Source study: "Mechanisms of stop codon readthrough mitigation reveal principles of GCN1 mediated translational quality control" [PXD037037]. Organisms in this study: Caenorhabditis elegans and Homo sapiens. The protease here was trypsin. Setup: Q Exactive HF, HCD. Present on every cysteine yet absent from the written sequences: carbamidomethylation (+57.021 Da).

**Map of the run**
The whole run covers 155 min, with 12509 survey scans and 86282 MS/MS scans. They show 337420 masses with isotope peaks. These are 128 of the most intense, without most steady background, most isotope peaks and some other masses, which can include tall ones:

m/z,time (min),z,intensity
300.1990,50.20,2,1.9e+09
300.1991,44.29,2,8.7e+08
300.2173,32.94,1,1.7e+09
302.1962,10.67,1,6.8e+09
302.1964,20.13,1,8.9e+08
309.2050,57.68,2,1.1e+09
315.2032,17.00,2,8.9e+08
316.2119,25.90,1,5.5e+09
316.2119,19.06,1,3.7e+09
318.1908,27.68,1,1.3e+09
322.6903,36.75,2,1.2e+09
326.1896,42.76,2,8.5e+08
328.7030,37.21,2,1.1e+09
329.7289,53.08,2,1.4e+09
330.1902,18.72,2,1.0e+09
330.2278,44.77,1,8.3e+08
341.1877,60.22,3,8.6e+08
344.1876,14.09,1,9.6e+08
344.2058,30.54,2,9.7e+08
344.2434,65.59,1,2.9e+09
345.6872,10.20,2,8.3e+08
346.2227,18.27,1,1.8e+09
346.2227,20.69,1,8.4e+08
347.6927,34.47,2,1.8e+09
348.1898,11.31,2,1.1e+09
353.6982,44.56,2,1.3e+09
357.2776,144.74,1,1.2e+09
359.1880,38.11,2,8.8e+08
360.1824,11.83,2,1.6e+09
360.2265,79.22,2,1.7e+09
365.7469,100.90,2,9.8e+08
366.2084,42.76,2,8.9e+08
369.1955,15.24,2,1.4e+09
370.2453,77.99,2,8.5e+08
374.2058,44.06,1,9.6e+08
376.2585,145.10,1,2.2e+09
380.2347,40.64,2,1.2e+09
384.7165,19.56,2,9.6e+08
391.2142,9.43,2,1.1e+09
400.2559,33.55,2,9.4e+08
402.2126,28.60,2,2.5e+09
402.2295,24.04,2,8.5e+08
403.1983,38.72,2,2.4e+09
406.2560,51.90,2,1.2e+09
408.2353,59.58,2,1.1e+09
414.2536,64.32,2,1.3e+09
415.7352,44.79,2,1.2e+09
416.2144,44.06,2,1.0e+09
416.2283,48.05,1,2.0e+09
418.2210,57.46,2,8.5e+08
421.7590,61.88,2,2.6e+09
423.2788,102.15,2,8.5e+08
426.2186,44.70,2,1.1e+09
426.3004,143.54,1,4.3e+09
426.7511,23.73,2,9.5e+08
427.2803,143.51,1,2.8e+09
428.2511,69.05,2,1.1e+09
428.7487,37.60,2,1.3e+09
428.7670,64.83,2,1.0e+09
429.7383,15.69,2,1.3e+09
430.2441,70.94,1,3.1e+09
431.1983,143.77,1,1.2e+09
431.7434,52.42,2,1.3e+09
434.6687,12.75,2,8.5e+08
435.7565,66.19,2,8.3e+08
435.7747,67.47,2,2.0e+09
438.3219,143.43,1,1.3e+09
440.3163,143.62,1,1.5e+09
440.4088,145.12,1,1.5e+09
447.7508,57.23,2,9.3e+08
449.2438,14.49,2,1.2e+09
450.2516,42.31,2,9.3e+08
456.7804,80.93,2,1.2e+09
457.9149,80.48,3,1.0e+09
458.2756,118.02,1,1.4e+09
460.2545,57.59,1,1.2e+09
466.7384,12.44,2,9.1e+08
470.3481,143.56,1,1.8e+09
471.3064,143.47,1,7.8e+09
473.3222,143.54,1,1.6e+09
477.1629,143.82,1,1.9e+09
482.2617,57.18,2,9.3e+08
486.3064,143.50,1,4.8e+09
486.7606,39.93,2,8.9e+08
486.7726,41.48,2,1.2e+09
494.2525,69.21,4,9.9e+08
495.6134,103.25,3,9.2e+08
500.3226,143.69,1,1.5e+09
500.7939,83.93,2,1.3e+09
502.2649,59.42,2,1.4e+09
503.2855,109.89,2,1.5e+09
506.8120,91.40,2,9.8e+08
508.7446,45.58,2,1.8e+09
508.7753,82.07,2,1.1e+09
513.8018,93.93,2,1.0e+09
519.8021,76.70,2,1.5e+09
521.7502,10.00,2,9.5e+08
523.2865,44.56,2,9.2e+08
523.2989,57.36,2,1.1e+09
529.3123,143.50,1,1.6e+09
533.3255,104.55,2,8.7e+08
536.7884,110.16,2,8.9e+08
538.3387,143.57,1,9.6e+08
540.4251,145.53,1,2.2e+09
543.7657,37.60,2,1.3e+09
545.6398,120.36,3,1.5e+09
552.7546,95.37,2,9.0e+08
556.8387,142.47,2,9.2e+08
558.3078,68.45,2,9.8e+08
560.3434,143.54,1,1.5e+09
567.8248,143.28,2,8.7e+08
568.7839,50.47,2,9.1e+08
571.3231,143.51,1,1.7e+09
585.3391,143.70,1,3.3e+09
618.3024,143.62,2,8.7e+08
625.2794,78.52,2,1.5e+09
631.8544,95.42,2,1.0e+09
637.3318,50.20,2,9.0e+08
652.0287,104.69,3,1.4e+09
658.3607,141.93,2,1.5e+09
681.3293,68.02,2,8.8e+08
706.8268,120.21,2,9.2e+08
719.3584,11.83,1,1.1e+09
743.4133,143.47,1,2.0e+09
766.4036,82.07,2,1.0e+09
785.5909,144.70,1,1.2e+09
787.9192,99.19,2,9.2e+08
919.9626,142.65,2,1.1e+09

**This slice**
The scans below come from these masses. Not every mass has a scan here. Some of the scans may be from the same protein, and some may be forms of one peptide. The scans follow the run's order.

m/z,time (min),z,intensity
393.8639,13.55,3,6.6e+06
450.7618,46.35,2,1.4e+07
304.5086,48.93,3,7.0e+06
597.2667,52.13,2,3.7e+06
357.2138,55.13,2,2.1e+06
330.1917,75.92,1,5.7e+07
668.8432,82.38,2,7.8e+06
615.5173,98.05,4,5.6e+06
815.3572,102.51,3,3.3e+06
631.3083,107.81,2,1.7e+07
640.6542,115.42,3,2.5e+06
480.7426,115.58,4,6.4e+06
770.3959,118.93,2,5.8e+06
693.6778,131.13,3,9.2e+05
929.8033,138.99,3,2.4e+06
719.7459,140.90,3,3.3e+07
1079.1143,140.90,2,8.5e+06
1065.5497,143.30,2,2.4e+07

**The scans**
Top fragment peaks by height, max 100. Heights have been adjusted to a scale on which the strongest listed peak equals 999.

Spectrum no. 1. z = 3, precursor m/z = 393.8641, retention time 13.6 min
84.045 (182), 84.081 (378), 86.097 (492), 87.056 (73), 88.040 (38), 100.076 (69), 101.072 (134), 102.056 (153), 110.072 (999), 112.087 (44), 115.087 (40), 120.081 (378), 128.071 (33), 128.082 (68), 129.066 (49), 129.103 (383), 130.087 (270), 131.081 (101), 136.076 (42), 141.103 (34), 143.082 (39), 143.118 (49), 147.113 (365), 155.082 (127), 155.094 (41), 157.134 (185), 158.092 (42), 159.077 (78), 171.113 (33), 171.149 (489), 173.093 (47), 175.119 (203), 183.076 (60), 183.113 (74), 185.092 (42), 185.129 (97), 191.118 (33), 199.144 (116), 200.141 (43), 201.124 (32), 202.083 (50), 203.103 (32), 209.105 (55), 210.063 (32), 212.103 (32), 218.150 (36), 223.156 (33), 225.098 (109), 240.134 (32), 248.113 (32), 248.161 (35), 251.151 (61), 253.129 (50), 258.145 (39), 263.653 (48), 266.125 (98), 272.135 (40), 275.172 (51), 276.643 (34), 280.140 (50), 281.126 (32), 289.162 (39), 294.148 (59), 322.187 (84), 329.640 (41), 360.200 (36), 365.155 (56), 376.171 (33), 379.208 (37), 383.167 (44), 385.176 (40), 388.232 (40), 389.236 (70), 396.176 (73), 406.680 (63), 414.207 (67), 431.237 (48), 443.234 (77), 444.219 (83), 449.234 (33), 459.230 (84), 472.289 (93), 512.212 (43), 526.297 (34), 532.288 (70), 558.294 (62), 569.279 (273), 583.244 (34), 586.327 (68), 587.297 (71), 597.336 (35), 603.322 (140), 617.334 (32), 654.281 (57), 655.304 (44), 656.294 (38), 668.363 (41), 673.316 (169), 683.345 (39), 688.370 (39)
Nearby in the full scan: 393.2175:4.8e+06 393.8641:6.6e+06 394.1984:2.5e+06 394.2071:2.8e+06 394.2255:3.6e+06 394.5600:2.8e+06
Possible sequences:
1. HSASEAAHLEK (0.99)
Protein: Domain of unknown function WSN domain-containing protein (CELE_M70.3, Q965J8)
Fragment matches: 147.113 y1+ | 389.236 y3+ | 526.297 y4+ | 263.653 y4++ | 597.336 y5+ | 668.363 y6+ | 225.098 b2+ | 383.167 b4+ | 512.212 b5+ | 583.244 b6+ | 654.281 b7+ | 396.176 b8++ | 129.103 y1-H2O+ | 130.087 y1-NH3+ | 258.145 y2-H2O+ | 365.155 b4-H2O+ | 280.140 internal AAH | 322.187 internal AHL | 84.045 immonium E-H2O | 84.081 immonium K-NH3 | 86.097 immonium L/I | 102.056 immonium E | 110.072 immonium H

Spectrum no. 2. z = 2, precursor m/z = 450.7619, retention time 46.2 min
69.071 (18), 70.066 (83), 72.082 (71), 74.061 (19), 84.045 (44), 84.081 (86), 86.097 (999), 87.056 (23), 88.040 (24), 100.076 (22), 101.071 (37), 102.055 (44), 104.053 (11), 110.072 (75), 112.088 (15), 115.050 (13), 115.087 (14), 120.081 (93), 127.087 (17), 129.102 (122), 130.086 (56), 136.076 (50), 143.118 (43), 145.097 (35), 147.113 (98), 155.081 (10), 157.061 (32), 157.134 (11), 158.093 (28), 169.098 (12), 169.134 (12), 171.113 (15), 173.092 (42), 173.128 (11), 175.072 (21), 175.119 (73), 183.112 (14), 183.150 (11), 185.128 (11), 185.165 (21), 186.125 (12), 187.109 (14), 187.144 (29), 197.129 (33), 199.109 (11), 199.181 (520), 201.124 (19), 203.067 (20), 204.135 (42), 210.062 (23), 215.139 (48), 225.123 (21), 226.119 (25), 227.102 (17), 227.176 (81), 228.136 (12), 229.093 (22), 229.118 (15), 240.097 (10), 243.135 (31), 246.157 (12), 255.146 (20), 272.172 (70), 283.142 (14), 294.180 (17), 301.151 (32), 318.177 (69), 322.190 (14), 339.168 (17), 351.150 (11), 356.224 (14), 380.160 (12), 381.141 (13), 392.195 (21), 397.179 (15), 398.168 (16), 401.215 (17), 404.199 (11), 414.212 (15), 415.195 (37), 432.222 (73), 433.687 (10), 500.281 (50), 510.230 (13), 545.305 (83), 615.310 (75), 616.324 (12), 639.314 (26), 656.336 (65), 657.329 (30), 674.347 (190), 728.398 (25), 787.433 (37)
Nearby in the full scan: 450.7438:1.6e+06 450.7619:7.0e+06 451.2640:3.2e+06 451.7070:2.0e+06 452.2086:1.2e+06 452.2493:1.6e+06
Possible sequences:
1. LIELNNGK (0.99)
Protein: Innexin-12 (inx-12, O01634)
Fragment matches: 147.113 y1+ | 204.135 y2+ | 318.177 y3+ | 432.222 y4+ | 545.305 y5+ | 674.347 y6+ | 787.433 y7+ | 227.176 b2+ | 129.102 y1-H2O+ | 130.086 y1-NH3+ | 186.125 y2-H2O+ | 187.109 y2-NH3+ | 301.151 y3-NH3+ | 414.212 y4-H2O+ | 415.195 y4-NH3+ | 656.336 y6-H2O+ | 199.181 a2+ | 215.139 internal IE-CO | 225.123 internal IE-H2O | 228.136 internal LN | 229.093 internal NN | 243.135 internal IE | 84.045 immonium E-H2O | 84.081 immonium K-NH3 | 86.097 immonium L/I | 87.056 immonium N | 102.055 immonium E

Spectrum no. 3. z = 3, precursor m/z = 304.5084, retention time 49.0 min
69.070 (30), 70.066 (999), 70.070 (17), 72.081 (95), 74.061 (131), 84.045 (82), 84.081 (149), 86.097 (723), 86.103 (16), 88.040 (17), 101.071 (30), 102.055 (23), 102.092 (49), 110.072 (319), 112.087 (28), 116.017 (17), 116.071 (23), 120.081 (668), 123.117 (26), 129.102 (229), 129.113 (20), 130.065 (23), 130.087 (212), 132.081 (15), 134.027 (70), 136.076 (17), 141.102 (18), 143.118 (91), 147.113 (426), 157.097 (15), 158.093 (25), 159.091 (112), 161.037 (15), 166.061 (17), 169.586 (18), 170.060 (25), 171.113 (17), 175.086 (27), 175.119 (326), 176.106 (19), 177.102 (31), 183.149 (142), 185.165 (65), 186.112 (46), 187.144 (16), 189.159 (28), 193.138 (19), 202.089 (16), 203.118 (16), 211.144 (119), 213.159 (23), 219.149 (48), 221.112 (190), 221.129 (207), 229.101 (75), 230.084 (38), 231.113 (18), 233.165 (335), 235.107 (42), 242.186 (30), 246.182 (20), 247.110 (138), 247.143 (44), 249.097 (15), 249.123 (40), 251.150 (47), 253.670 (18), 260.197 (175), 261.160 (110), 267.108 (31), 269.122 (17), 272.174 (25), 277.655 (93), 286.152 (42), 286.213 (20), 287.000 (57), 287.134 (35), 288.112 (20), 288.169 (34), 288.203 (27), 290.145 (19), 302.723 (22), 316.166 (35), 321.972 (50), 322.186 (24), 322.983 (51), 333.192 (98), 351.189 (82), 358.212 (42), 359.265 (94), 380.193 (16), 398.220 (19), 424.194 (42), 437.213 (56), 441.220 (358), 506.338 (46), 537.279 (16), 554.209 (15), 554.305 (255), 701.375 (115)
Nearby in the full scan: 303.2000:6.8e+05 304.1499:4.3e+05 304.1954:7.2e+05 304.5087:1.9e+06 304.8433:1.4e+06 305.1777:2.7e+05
Possible sequences:
1. PLFIHER (0.85)
Protein: Deoxyribonuclease TATDN1 (crn-2, G5EG18)
Fragment matches: 175.119 y1+ | 441.220 y3+ | 221.112 y3++ | 554.305 y4+ | 277.655 y4++ | 701.375 y5+ | 351.189 y5++ | 211.144 b2+ | 358.212 b3+ | 158.093 y1-NH3+ | 286.152 y2-H2O+ | 287.134 y2-NH3+ | 424.194 y3-NH3+ | 537.279 y4-NH3+ | 183.149 a2+ | 233.165 internal LF-CO | 249.097 internal HE-H2O | 251.150 internal IH | 261.160 internal LF | 267.108 internal HE | 380.193 internal IHE | 398.220 internal FIH | 70.066 immonium P | 84.045 immonium E-H2O | 86.097 immonium L/I | 102.055 immonium E | 110.072 immonium H | 112.087 immonium R-NH3 | 120.081 immonium F | 129.113 immonium R

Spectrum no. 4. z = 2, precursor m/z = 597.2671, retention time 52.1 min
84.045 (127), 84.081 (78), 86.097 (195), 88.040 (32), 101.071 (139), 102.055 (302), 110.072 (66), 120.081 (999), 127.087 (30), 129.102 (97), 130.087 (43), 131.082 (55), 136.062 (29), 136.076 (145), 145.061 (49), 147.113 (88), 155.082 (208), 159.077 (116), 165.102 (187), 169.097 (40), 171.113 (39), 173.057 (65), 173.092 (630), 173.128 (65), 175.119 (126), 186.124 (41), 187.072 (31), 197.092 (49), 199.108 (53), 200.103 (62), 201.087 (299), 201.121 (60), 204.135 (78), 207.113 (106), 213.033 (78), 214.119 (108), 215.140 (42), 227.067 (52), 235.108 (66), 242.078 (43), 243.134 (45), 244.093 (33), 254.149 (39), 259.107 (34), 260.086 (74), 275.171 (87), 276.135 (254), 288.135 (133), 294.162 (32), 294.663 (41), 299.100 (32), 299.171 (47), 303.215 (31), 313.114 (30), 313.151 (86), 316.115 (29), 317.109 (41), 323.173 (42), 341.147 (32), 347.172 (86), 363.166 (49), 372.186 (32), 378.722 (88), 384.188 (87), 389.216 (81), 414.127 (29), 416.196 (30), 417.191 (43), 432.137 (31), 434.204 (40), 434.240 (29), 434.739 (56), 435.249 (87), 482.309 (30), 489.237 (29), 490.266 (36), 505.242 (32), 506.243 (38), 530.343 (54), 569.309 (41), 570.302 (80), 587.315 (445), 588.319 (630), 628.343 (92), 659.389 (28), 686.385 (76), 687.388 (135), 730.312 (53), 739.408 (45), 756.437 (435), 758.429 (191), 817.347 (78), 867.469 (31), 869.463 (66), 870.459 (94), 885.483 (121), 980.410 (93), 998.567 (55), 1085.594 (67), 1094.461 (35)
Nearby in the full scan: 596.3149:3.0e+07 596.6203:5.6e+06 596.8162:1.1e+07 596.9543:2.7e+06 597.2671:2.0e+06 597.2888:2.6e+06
Possible sequences:
1. VNYSNYYDR (0.90)
Protein: Catechol O-methyltransferase domain-containing protein 1 (comt-3, Q965W3)
Fragment matches: 175.119 y1+ | 730.312 y5+ | 817.347 y6+ | 980.410 y7+ | 1094.461 y8+ | 214.119 b2+ | 197.092 b2-NH3+ | 186.124 a2+ | 88.040 immonium D | 136.076 immonium Y

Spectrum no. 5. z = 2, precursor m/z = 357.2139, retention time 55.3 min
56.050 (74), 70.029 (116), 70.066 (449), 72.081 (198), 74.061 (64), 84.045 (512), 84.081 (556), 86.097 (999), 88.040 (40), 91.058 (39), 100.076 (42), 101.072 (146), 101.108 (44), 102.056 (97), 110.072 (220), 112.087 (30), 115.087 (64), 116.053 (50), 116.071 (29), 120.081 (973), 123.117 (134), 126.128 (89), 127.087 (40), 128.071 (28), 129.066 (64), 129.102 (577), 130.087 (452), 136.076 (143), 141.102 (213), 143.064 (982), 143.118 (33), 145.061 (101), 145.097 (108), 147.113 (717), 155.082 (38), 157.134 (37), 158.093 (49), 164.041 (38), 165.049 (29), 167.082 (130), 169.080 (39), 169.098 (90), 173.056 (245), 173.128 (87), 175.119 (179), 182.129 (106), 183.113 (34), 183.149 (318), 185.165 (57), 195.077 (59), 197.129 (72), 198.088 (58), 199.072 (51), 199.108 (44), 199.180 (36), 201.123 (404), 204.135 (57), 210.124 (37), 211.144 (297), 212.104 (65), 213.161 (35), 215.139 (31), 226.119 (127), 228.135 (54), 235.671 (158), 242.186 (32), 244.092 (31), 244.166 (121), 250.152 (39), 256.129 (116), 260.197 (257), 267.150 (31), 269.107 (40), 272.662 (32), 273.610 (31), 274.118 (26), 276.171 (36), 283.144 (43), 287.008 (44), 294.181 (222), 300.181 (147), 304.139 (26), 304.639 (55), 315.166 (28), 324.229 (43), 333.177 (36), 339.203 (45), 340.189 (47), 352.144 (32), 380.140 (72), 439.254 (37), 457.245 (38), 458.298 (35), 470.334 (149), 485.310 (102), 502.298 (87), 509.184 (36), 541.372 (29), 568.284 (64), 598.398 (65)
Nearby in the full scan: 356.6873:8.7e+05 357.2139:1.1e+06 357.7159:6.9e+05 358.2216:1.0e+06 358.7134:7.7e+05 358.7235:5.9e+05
Possible sequences:
1. DGAPLLK (0.95)
Protein: Innexin-12 (inx-12, O01634)
Fragment matches: 147.113 y1+ | 260.197 y2+ | 470.334 y4+ | 235.671 y4++ | 541.372 y5+ | 598.398 y6+ | 173.056 b2+ | 244.092 b3+ | 129.102 y1-H2O+ | 130.087 y1-NH3+ | 242.186 y2-H2O+ | 88.040 a1+ | 145.061 a2+ | 226.119 internal GAP | 324.229 internal PLL | 339.203 internal GAPL | 70.066 immonium P | 84.081 immonium K-NH3 | 86.097 immonium L/I | 101.108 immonium K

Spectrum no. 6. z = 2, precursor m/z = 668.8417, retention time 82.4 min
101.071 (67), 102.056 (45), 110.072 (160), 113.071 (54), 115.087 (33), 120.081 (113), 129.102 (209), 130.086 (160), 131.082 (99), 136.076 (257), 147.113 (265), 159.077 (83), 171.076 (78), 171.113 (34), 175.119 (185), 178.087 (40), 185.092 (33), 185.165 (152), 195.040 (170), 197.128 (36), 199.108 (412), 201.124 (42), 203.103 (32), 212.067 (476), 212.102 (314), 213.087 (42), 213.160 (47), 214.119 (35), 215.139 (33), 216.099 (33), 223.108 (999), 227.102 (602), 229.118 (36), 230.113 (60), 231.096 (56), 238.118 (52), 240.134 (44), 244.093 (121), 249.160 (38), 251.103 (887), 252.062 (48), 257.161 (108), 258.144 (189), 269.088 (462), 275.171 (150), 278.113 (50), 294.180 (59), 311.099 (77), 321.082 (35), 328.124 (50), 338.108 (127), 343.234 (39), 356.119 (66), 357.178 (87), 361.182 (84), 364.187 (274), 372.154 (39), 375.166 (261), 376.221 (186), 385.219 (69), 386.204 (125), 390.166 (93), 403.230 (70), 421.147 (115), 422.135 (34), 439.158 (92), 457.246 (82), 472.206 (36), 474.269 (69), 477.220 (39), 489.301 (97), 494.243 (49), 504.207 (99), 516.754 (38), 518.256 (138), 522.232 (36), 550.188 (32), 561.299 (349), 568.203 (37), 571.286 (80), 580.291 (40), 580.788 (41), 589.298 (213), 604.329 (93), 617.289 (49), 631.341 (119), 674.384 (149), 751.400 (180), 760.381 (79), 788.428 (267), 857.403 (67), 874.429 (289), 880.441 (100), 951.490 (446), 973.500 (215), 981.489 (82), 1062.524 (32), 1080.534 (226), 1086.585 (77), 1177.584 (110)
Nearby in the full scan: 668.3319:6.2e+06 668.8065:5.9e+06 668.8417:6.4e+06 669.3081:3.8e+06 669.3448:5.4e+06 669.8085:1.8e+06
Possible sequences:
1. SYLVNELDQQK (0.99)
Protein: C-type lectin domain-containing protein (clec-65, O45443)
Fragment matches: 147.113 y1+ | 275.171 y2+ | 403.230 y3+ | 518.256 y4+ | 631.341 y5+ | 760.381 y6+ | 874.429 y7+ | 973.500 y8+ | 1086.585 y9+ | 251.103 b2+ | 364.187 b3+ | 129.102 y1-H2O+ | 130.086 y1-NH3+ | 257.161 y2-H2O+ | 258.144 y2-NH3+ | 385.219 y3-H2O+ | 386.204 y3-NH3+ | 857.403 y7-NH3+ | 223.108 a2+ | 357.178 internal NEL | 372.154 internal DQQ | 376.221 internal YLV | 472.206 internal NELD | 101.071 immonium Q | 102.056 immonium E | 136.076 immonium Y

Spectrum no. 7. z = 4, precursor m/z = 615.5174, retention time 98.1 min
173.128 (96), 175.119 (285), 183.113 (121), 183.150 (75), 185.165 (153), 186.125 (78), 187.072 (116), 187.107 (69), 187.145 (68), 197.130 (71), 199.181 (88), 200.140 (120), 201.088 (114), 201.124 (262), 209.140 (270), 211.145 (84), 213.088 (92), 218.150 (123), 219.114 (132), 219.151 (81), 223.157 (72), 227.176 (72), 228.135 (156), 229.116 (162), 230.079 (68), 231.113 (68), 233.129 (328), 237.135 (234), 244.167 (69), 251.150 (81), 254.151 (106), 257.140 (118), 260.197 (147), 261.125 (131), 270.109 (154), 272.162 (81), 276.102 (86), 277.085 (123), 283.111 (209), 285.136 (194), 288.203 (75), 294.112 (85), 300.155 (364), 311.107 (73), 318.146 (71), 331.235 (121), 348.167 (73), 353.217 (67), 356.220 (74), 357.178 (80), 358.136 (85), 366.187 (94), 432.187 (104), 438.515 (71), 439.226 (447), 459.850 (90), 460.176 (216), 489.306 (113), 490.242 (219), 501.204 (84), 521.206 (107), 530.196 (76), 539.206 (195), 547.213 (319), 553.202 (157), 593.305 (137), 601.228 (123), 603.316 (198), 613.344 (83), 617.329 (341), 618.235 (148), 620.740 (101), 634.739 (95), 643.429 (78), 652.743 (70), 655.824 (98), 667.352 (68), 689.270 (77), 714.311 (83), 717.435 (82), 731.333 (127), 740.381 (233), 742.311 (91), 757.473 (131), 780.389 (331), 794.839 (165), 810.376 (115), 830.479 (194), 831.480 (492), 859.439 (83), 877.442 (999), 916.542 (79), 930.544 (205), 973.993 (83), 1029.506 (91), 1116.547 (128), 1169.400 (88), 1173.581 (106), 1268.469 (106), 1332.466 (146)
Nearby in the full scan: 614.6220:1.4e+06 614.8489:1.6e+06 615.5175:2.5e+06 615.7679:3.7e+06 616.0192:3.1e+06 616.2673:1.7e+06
Possible sequences:
1. M[+15.9949]YM[+15.9949]SEHGDWYHIPYGNDAIK (0.90)
Protein: protein-disulfide reductase (C32D5.8, Q65ZJ7)
Fragment matches: 260.197 y2+ | 331.235 y3+ | 617.329 y6+ | 780.389 y7+ | 877.442 y8+ | 439.226 y8++ | 311.107 b2+ | 1169.400 b9+ | 1332.466 b10+ | 859.439 y8-H2O+ | 1268.469 b10-CH4SO+ | 283.111 a2+ | 300.155 internal DAI | 318.146 internal PYG | 358.136 internal GNDA | 432.187 internal PYGN | 547.213 internal PYGND

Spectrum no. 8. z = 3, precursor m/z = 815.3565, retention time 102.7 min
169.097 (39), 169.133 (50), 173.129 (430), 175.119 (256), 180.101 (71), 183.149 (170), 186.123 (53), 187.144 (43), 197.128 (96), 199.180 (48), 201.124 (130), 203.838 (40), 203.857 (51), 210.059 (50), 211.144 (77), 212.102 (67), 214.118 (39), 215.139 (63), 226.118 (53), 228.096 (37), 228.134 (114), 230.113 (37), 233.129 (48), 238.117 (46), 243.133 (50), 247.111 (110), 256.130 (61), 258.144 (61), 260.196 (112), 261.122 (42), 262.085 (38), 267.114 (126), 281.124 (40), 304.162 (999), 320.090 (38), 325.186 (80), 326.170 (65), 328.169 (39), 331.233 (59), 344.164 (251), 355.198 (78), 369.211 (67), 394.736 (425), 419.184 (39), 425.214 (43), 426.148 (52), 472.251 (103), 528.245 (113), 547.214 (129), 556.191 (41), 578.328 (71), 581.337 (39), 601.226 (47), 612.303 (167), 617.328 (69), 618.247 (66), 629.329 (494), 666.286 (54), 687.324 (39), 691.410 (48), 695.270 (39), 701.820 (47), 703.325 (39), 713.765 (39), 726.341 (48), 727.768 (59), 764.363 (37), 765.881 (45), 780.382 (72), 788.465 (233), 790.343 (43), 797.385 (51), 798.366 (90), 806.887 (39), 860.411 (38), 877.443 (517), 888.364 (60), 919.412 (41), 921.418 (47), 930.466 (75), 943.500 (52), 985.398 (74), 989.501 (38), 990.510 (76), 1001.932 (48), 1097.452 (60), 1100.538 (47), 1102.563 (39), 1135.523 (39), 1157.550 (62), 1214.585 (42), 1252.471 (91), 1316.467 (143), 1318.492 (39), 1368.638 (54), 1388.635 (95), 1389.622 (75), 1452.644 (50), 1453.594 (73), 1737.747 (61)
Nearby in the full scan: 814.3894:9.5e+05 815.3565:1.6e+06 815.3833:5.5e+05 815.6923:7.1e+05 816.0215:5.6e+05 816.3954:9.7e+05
Possible sequences:
1. MYMSEHGDW[+15.9949]YHIPYGNDAIK as its M+1 isotope (0.45)
2. MYM[+15.9949]SEHGDWYHIPYGNDAIK as its M+1 isotope (0.10)
3. MYMSEH[+15.9949]GDWYHIPYGNDAIK as its M+1 isotope (0.10)
The doubt is over which residue is modified.
Protein: protein-disulfide reductase (C32D5.8, Q65ZJ7), if the peptide is right
Fragment matches, assuming the first: 260.196 y2+ | 331.233 y3+ | 617.328 y6+ | 780.382 y7+ | 877.443 y8+ | 990.510 y9+ | 426.148 b3+ | 1316.467 b10+ | 860.411 y8-NH3+ | 267.114 a2+

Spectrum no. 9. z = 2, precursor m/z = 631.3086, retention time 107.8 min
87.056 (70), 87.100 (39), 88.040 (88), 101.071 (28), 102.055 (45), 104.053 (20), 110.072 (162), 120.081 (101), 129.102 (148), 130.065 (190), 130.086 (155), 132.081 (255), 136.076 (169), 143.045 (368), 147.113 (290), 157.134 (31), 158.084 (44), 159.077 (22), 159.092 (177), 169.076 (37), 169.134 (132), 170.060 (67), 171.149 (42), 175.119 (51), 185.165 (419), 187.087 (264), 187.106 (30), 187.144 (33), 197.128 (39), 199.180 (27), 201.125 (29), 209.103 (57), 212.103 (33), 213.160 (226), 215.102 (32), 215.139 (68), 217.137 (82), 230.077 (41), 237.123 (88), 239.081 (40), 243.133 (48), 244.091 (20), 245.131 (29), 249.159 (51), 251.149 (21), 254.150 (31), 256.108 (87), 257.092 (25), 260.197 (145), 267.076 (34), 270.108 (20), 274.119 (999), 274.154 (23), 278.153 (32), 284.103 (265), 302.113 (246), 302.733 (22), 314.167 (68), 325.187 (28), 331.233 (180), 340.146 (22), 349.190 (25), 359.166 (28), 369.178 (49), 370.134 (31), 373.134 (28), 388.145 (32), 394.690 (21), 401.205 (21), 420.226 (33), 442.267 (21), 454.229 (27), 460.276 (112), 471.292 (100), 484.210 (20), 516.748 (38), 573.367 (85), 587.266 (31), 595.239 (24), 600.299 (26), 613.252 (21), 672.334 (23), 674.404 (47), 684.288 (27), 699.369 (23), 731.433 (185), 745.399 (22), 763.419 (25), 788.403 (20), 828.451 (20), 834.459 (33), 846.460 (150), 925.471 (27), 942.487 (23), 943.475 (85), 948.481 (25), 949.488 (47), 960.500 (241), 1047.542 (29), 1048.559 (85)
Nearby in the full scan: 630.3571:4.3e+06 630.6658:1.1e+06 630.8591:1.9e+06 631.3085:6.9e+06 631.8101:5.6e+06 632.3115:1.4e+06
Possible sequences:
1. DWNDGTLEALK (0.99)
Protein: Deoxyribonuclease TATDN1 (crn-2, G5EG18)
Fragment matches: 147.113 y1+ | 260.197 y2+ | 331.233 y3+ | 460.276 y4+ | 674.404 y6+ | 731.433 y7+ | 846.460 y8+ | 960.500 y9+ | 302.113 b2+ | 129.102 y1-H2O+ | 130.086 y1-NH3+ | 442.267 y4-H2O+ | 828.451 y8-H2O+ | 942.487 y9-H2O+ | 943.475 y9-NH3+ | 284.103 b2-H2O+ | 88.040 a1+ | 274.119 a2+ | 159.077 internal GT | 187.144 internal TL-CO | 197.128 internal TL-H2O | 215.139 internal TL | 230.077 internal ND | 243.133 internal LE | 388.145 internal NDGT | 401.205 internal GTLE | 87.056 immonium N | 102.055 immonium E | 159.092 immonium W

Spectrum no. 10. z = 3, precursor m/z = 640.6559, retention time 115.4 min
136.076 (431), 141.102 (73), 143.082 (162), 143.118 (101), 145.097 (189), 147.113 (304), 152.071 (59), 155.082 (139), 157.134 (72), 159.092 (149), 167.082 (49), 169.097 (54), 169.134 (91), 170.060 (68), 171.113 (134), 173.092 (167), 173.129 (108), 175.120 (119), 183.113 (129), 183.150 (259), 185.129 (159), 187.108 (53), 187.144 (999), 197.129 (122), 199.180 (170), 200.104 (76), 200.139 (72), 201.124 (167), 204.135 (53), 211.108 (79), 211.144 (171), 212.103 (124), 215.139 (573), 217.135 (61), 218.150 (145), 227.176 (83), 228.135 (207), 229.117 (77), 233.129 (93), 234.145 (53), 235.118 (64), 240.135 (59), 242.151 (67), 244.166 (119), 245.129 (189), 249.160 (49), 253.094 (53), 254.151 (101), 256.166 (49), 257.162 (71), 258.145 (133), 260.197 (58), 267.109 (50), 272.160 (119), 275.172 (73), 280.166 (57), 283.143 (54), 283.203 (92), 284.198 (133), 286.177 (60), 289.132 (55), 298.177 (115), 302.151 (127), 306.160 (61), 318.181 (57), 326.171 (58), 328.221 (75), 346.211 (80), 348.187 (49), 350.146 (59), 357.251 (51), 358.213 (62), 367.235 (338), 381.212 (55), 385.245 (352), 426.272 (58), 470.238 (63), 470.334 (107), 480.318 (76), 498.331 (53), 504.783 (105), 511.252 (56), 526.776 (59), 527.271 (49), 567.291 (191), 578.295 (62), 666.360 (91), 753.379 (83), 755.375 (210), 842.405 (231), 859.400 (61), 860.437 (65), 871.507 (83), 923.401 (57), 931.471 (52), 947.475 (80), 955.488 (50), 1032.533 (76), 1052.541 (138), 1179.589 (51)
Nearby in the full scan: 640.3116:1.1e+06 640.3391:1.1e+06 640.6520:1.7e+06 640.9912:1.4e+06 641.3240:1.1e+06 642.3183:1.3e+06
Possible sequences:
1. YPGFLYFTAGVHPHDAK (0.90)
Protein: Deoxyribonuclease TATDN1 (crn-2, G5EG18)
Fragment matches: 147.113 y1+ | 218.150 y2+ | 470.238 y4+ | 567.291 y5+ | 860.437 y8+ | 931.471 y9+ | 1032.533 y10+ | 1179.589 y11+ | 578.295 b5+ | 200.139 y2-H2O+ | 201.124 y2-NH3+ | 233.129 a2+ | 136.076 immonium Y

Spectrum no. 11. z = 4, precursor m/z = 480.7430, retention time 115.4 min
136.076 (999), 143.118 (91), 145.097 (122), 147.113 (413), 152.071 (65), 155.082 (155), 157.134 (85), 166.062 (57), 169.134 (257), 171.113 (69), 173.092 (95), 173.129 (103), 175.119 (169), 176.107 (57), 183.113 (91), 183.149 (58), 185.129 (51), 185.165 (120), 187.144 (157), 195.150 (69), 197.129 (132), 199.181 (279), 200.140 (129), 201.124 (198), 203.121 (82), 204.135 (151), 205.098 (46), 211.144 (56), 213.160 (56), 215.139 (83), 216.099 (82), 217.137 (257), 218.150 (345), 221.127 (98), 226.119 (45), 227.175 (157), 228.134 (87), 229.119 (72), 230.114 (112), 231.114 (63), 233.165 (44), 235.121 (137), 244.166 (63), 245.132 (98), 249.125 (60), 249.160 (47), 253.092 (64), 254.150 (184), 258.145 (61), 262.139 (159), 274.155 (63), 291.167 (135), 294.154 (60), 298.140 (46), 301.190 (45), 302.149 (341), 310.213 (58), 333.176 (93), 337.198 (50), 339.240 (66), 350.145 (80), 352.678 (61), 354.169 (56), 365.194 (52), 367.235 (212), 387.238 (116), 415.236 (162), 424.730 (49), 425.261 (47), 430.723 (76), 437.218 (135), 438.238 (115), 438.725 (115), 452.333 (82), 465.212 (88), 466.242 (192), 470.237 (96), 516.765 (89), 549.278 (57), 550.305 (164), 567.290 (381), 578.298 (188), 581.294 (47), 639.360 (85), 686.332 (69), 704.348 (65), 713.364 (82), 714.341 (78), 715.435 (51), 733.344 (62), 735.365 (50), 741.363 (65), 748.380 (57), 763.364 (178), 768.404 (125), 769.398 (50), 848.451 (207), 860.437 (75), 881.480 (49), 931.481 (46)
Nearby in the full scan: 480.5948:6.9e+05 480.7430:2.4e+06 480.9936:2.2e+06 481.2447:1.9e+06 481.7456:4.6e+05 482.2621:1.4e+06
Same neutral mass as scan 10, at another charge and at about the same time. The peaks in common include scan 10's b5+, y1+, y2+, y4+, y5+, y8+ and y9+.
Possible sequences:
1. YPGFLYFTAGVHPHDAK (0.99)
Protein: Deoxyribonuclease TATDN1 (crn-2, G5EG18)
Fragment matches: 147.113 y1+ | 218.150 y2+ | 333.176 y3+ | 470.237 y4+ | 567.290 y5+ | 704.348 y6+ | 352.678 y6++ | 860.437 y8+ | 430.723 y8++ | 931.481 y9+ | 466.242 y9++ | 516.765 y10++ | 465.212 b4+ | 578.298 b5+ | 741.363 b6+ | 200.140 y2-H2O+ | 201.124 y2-NH3+ | 549.278 y5-H2O+ | 686.332 y6-H2O+ | 581.294 y11-H2O++ | 437.218 a4+ | 550.305 a5+ | 713.364 a6+ | 228.134 internal AGV | 230.114 internal TAG | 294.154 internal GVH | 302.149 internal PGF | 350.145 internal PHD | 365.194 internal AGVH | 415.236 internal PGFL | 136.076 immonium Y
Probable second peptide in the scan: IMVTNIEDVIHR/3 at m/z 480.60, with 175.119 y1+ | 245.132 b2+ | 425.261 y3+ | 639.360 y5+ | 768.404 y6+ | 881.480 y7+

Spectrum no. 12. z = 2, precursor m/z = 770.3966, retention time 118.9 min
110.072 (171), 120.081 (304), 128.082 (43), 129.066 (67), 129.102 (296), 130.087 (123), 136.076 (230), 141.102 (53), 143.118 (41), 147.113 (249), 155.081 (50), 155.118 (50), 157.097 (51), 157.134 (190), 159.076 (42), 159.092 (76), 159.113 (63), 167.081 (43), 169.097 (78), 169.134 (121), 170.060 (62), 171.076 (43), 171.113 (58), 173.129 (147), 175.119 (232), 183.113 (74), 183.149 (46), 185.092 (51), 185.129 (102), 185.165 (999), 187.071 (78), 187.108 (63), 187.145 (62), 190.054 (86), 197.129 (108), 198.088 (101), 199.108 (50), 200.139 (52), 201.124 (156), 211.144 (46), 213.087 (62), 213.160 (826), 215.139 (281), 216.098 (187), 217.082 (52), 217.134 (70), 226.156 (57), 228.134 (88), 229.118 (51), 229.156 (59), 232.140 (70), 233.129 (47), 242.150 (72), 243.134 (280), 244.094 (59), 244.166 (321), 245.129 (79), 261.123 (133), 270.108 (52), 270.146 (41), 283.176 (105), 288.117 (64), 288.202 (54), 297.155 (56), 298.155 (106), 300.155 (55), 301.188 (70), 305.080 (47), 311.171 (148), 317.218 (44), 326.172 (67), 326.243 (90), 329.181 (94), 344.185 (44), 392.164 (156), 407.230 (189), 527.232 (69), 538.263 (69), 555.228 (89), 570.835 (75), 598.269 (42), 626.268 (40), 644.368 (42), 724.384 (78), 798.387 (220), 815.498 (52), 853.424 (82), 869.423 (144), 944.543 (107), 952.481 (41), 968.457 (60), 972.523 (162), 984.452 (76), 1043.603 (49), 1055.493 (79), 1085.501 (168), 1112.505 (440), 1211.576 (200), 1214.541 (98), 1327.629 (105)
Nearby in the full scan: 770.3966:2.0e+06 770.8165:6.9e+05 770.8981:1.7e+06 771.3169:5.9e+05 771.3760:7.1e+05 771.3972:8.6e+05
Possible sequences:
1. LVLETDAPYMYPK (0.99)
Protein: Deoxyribonuclease TATDN1 (crn-2, G5EG18)
Fragment matches: 147.113 y1+ | 244.166 y2+ | 407.230 y3+ | 798.387 y6+ | 869.423 y7+ | 984.452 y8+ | 1085.501 y9+ | 1214.541 y10+ | 1327.629 y11+ | 213.160 b2+ | 326.243 b3+ | 129.102 y1-H2O+ | 130.087 y1-NH3+ | 226.156 y2-H2O+ | 724.384 b7-H2O+ | 185.165 a2+ | 270.108 internal TDA-H2O | 288.117 internal TDA | 326.172 internal LET-H2O | 344.185 internal LET | 392.164 internal PYM | 555.228 internal PYMY | 136.076 immonium Y

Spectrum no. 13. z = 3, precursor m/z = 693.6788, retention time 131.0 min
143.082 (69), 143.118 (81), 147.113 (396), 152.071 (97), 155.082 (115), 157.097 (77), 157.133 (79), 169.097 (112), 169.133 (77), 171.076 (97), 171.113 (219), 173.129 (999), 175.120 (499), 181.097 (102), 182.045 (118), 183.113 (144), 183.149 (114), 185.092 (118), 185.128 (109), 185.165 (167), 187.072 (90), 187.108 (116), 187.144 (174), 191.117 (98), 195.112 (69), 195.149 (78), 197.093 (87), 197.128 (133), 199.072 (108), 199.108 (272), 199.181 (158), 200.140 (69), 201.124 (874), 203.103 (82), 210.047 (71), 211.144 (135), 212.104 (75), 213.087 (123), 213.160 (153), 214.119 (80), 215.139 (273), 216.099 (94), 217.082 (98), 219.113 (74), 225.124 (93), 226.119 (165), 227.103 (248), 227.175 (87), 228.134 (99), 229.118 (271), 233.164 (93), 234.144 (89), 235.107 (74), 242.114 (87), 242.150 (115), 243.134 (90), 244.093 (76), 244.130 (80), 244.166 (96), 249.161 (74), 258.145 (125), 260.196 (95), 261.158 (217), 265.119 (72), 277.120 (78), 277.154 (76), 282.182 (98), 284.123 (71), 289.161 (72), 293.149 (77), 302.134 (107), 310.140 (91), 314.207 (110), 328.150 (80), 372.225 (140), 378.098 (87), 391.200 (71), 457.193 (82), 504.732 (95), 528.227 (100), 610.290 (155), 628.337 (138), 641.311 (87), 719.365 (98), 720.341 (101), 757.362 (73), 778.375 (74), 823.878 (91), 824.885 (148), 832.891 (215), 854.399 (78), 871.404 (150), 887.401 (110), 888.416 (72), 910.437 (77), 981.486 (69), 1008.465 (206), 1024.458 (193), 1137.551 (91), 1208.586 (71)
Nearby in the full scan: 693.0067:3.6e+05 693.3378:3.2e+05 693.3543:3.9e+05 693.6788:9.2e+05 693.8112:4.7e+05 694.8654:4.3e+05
Possible sequences:
1. SLITPETEALH[+15.9949]NFSSFNR (0.45)
2. SLITP[+15.9949]ETEALHNFSSFNR (0.20)
The doubt is over which residue is modified.
Protein: Deoxyribonuclease TATDN1 (crn-2, G5EG18), if the peptide is right
Fragment matches, assuming the first: 175.120 y1+ | 289.161 y2+ | 610.290 y5+ | 757.362 y6+ | 871.404 y7+ | 1024.458 y8+ | 1137.551 y9+ | 1208.586 y10+ | 832.891 y14++ | 201.124 b2+ | 314.207 b3+ | 823.878 y14-H2O++ | 183.113 b2-H2O+ | 173.129 a2+ | 284.123 internal TEA-H2O | 302.134 internal TEA | 310.140 internal TPE-H2O | 328.150 internal TPE | 457.193 internal PETE | 528.227 internal PETEA | 641.311 internal PETEAL

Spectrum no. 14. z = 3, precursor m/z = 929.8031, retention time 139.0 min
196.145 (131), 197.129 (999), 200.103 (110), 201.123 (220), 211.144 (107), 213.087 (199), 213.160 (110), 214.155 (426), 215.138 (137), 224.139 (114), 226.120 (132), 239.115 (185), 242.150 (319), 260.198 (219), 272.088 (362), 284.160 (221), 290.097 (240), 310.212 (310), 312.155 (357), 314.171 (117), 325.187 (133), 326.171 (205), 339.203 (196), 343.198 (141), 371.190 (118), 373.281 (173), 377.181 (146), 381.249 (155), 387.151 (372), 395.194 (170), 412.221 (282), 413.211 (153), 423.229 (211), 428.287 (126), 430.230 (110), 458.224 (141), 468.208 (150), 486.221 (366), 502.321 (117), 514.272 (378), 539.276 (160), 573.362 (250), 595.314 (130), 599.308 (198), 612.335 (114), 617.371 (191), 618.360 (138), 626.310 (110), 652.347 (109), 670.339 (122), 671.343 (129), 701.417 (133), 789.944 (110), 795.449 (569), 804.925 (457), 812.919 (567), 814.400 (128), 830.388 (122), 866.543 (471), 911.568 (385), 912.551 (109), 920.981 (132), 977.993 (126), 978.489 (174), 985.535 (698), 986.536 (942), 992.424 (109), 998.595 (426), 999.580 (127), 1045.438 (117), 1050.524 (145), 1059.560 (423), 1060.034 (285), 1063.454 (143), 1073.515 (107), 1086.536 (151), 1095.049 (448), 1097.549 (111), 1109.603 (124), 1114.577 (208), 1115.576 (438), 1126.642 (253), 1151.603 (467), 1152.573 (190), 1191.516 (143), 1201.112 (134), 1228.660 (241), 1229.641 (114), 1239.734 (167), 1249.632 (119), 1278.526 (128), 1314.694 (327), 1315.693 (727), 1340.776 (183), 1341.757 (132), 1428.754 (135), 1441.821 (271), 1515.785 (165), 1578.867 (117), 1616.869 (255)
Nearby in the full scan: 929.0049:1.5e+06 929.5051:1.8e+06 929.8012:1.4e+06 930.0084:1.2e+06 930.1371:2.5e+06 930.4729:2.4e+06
Possible sequences:
1. SSDPVIAYCSEHTTIQSPLQAELLK (0.99)
Protein: Catechol O-methyltransferase domain-containing protein 1 (comt-3, Q965W3)
Fragment matches: 260.198 y2+ | 373.281 y3+ | 502.321 y4+ | 573.362 y5+ | 701.417 y6+ | 911.568 y8+ | 998.595 y9+ | 1126.642 y10+ | 1239.734 y11+ | 1340.776 y12+ | 1441.821 y13+ | 1578.867 y14+ | 789.944 y14++ | 977.993 y17++ | 1095.049 y19++ | 1151.603 y20++ | 1201.112 y21++ | 1249.632 y22++ | 290.097 b3+ | 387.151 b4+ | 486.221 b5+ | 599.308 b6+ | 670.339 b7+ | 1109.603 y10-NH3+ | 1050.524 y18-H2O++ | 1086.536 y19-NH3++ | 272.088 b3-H2O+ | 468.208 b5-H2O+ | 1191.516 b11-H2O+ | 458.224 a5+ | 310.212 internal PVI | 312.155 internal DPV | 314.171 internal AEL | 339.203 internal PLQ | 381.249 internal PVIA | 978.489 y17++ isotope
Probable second peptide in the scan: QITSISIEPGVDIEVTR/2 at m/z 929.01, with 242.150 b2+ | 343.198 b3+ | 430.230 b4+ | 985.535 y9+ | 1114.577 y10+ | 1314.694 y12+

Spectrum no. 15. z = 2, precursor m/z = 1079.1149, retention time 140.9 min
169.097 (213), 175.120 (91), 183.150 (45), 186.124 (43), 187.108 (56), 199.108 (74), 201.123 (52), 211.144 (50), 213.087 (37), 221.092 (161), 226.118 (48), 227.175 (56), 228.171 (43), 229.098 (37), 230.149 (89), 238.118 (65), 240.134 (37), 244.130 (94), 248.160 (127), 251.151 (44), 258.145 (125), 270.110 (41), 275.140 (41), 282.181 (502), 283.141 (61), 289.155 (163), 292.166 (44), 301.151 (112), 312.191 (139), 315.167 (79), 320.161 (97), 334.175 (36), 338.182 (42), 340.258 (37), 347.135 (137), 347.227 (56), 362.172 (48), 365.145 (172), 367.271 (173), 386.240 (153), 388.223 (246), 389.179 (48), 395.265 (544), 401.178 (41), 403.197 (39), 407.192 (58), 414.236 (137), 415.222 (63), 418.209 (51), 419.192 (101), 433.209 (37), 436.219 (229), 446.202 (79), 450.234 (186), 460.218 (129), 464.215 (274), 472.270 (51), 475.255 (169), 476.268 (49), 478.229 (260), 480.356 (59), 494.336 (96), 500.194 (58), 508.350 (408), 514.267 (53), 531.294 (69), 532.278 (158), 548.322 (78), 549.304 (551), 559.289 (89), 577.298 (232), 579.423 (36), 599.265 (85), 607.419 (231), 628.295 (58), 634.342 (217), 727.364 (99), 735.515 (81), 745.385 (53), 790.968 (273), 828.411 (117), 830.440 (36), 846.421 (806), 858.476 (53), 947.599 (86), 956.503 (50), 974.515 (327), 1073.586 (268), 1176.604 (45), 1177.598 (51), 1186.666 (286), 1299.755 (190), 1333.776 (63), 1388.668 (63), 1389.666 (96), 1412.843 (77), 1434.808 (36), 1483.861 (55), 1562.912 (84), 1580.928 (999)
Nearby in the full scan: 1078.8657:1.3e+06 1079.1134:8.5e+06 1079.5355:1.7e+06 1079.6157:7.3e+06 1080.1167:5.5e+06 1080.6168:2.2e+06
Possible sequences:
1. YGVSGIPALIIVKPDGTEVTK (0.99)
Protein: protein-disulfide reductase (C32D5.8, Q65ZJ7)
Fragment matches: 248.160 y2+ | 347.227 y3+ | 476.268 y4+ | 634.342 y6+ | 846.421 y8+ | 974.515 y9+ | 1073.586 y10+ | 1186.666 y11+ | 1299.755 y12+ | 1412.843 y13+ | 1483.861 y14+ | 221.092 b2+ | 320.161 b3+ | 407.192 b4+ | 464.215 b5+ | 577.298 b6+ | 745.385 b8+ | 858.476 b9+ | 230.149 y2-H2O+ | 828.411 y8-H2O+ | 956.503 y9-H2O+ | 389.179 b4-H2O+ | 446.202 b5-H2O+ | 559.289 b6-H2O+ | 1562.912 b16-H2O+ | 292.166 a3+ | 436.219 a5+ | 549.304 a6+ | 169.097 internal PA | 183.150 internal IP-CO | 187.108 internal VS | 201.123 internal VT | 211.144 internal IP | 213.087 internal PD | 226.118 internal GVS-H2O | 227.175 internal LI | 228.171 internal VK | 240.134 internal SGI-H2O | 244.130 internal GVS | 258.145 internal SGI | 270.110 internal PDG | 282.181 internal IPA | 301.151 internal GVSG | 340.258 internal LII | 395.265 internal IPAL | 508.350 internal PALII | 599.265 internal PDGTEV | 607.419 internal PALIIV

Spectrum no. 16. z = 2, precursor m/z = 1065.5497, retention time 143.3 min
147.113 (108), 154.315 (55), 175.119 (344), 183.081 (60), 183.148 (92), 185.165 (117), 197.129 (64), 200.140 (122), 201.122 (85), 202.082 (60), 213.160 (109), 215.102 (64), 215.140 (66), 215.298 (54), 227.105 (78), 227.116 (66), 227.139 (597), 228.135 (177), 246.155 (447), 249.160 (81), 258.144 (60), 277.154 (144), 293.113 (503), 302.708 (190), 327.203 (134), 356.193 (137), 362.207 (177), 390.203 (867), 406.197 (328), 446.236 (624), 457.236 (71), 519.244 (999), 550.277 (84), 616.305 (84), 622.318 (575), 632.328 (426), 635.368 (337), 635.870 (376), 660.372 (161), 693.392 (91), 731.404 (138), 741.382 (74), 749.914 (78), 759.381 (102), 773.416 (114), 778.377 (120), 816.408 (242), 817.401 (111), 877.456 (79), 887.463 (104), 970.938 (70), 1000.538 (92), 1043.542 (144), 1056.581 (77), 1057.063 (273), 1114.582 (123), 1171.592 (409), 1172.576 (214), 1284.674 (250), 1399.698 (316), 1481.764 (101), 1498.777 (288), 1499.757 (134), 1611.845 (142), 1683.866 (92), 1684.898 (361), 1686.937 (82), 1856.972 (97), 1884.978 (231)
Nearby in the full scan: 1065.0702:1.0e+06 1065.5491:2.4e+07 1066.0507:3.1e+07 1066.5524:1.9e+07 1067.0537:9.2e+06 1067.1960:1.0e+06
Possible sequences:
1. [+42.0106]-ALYELVDIGANLGHPSYQK (0.98)
Protein: Deoxyribonuclease TATDN1 (crn-2, G5EG18)
Fragment matches: 147.113 y1+ | 622.318 y5+ | 759.381 y6+ | 816.408 y7+ | 1043.542 y9+ | 1114.582 y10+ | 1171.592 y11+ | 1284.674 y12+ | 1399.698 y13+ | 1498.777 y14+ | 1611.845 y15+ | 227.139 b2+ | 390.203 b3+ | 519.244 b4+ | 632.328 b5+ | 731.404 b6+ | 258.144 y2-NH3+ | 741.382 y6-H2O+ | 1481.764 y14-NH3+ | 362.207 a3+ | 185.165 internal LV-CO | 200.140 internal NL-CO | 213.160 internal LV | 215.102 internal VD | 228.135 internal NL | 249.160 internal LY-CO | 277.154 internal LY | 293.113 internal YE | 356.193 internal IGAN | 406.197 internal LYE

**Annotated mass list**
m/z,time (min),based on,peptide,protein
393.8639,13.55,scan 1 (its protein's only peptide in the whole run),HSASEAAHLEK,Domain of unknown function WSN domain-containing protein (Q965J8) (rests on one peptide)
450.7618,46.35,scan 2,LIELNNGK,inx-12
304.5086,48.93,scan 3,PLFIHER,crn-2
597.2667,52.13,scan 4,VNYSNYYDR,comt-3
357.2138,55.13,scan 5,DGAPLLK,inx-12
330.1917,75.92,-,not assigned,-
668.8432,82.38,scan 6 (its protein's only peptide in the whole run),SYLVNELDQQK,clec-65 (rests on one peptide)
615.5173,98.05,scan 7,M[+15.9949]YM[+15.9949]SEHGDWYHIPYGNDAIK,C32D5.8
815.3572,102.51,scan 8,MYMSEHGDW[+15.9949]YHIPYGNDAIK as its M+1 isotope (only a guess),"C32D5.8, if the peptide is right"
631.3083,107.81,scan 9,DWNDGTLEALK,crn-2
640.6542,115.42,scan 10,YPGFLYFTAGVHPHDAK,crn-2
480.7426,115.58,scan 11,YPGFLYFTAGVHPHDAK,crn-2
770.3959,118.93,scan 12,LVLETDAPYMYPK,crn-2
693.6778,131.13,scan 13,SLITPETEALH[+15.9949]NFSSFNR (only a guess),"crn-2, if the peptide is right"
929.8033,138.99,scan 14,SSDPVIAYCSEHTTIQSPLQAELLK,comt-3
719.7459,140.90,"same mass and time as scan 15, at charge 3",YGVSGIPALIIVKPDGTEVTK,C32D5.8
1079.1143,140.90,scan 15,YGVSGIPALIIVKPDGTEVTK,C32D5.8
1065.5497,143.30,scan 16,[+42.0106]-ALYELVDIGANLGHPSYQK,crn-2

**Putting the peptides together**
- Scans 2 and 5: 2 peptides of Innexin-12 (inx-12, O01634). These scans cover residues 356-363 and 394-400 of its 408 residues.
- Scans 3, 9, 10, 11, 12 and 16: 5 peptides of Deoxyribonuclease TATDN1 (crn-2, G5EG18). These scans cover residues 2-20, 57-84, 129-135 and 206-218 of its 286 residues. Scan 13 may belong here too.
- Scans 4 and 14: 2 peptides of Catechol O-methyltransferase domain-containing protein 1 (comt-3, Q965W3). These scans cover residues 10-34 and 152-160 of its 226 residues.
- Scans 7 and 15: 2 peptides of protein-disulfide reductase (C32D5.8, Q65ZJ7). These scans cover residues 101-120 and 126-146 of its 167 residues. Scan 8 may belong here too.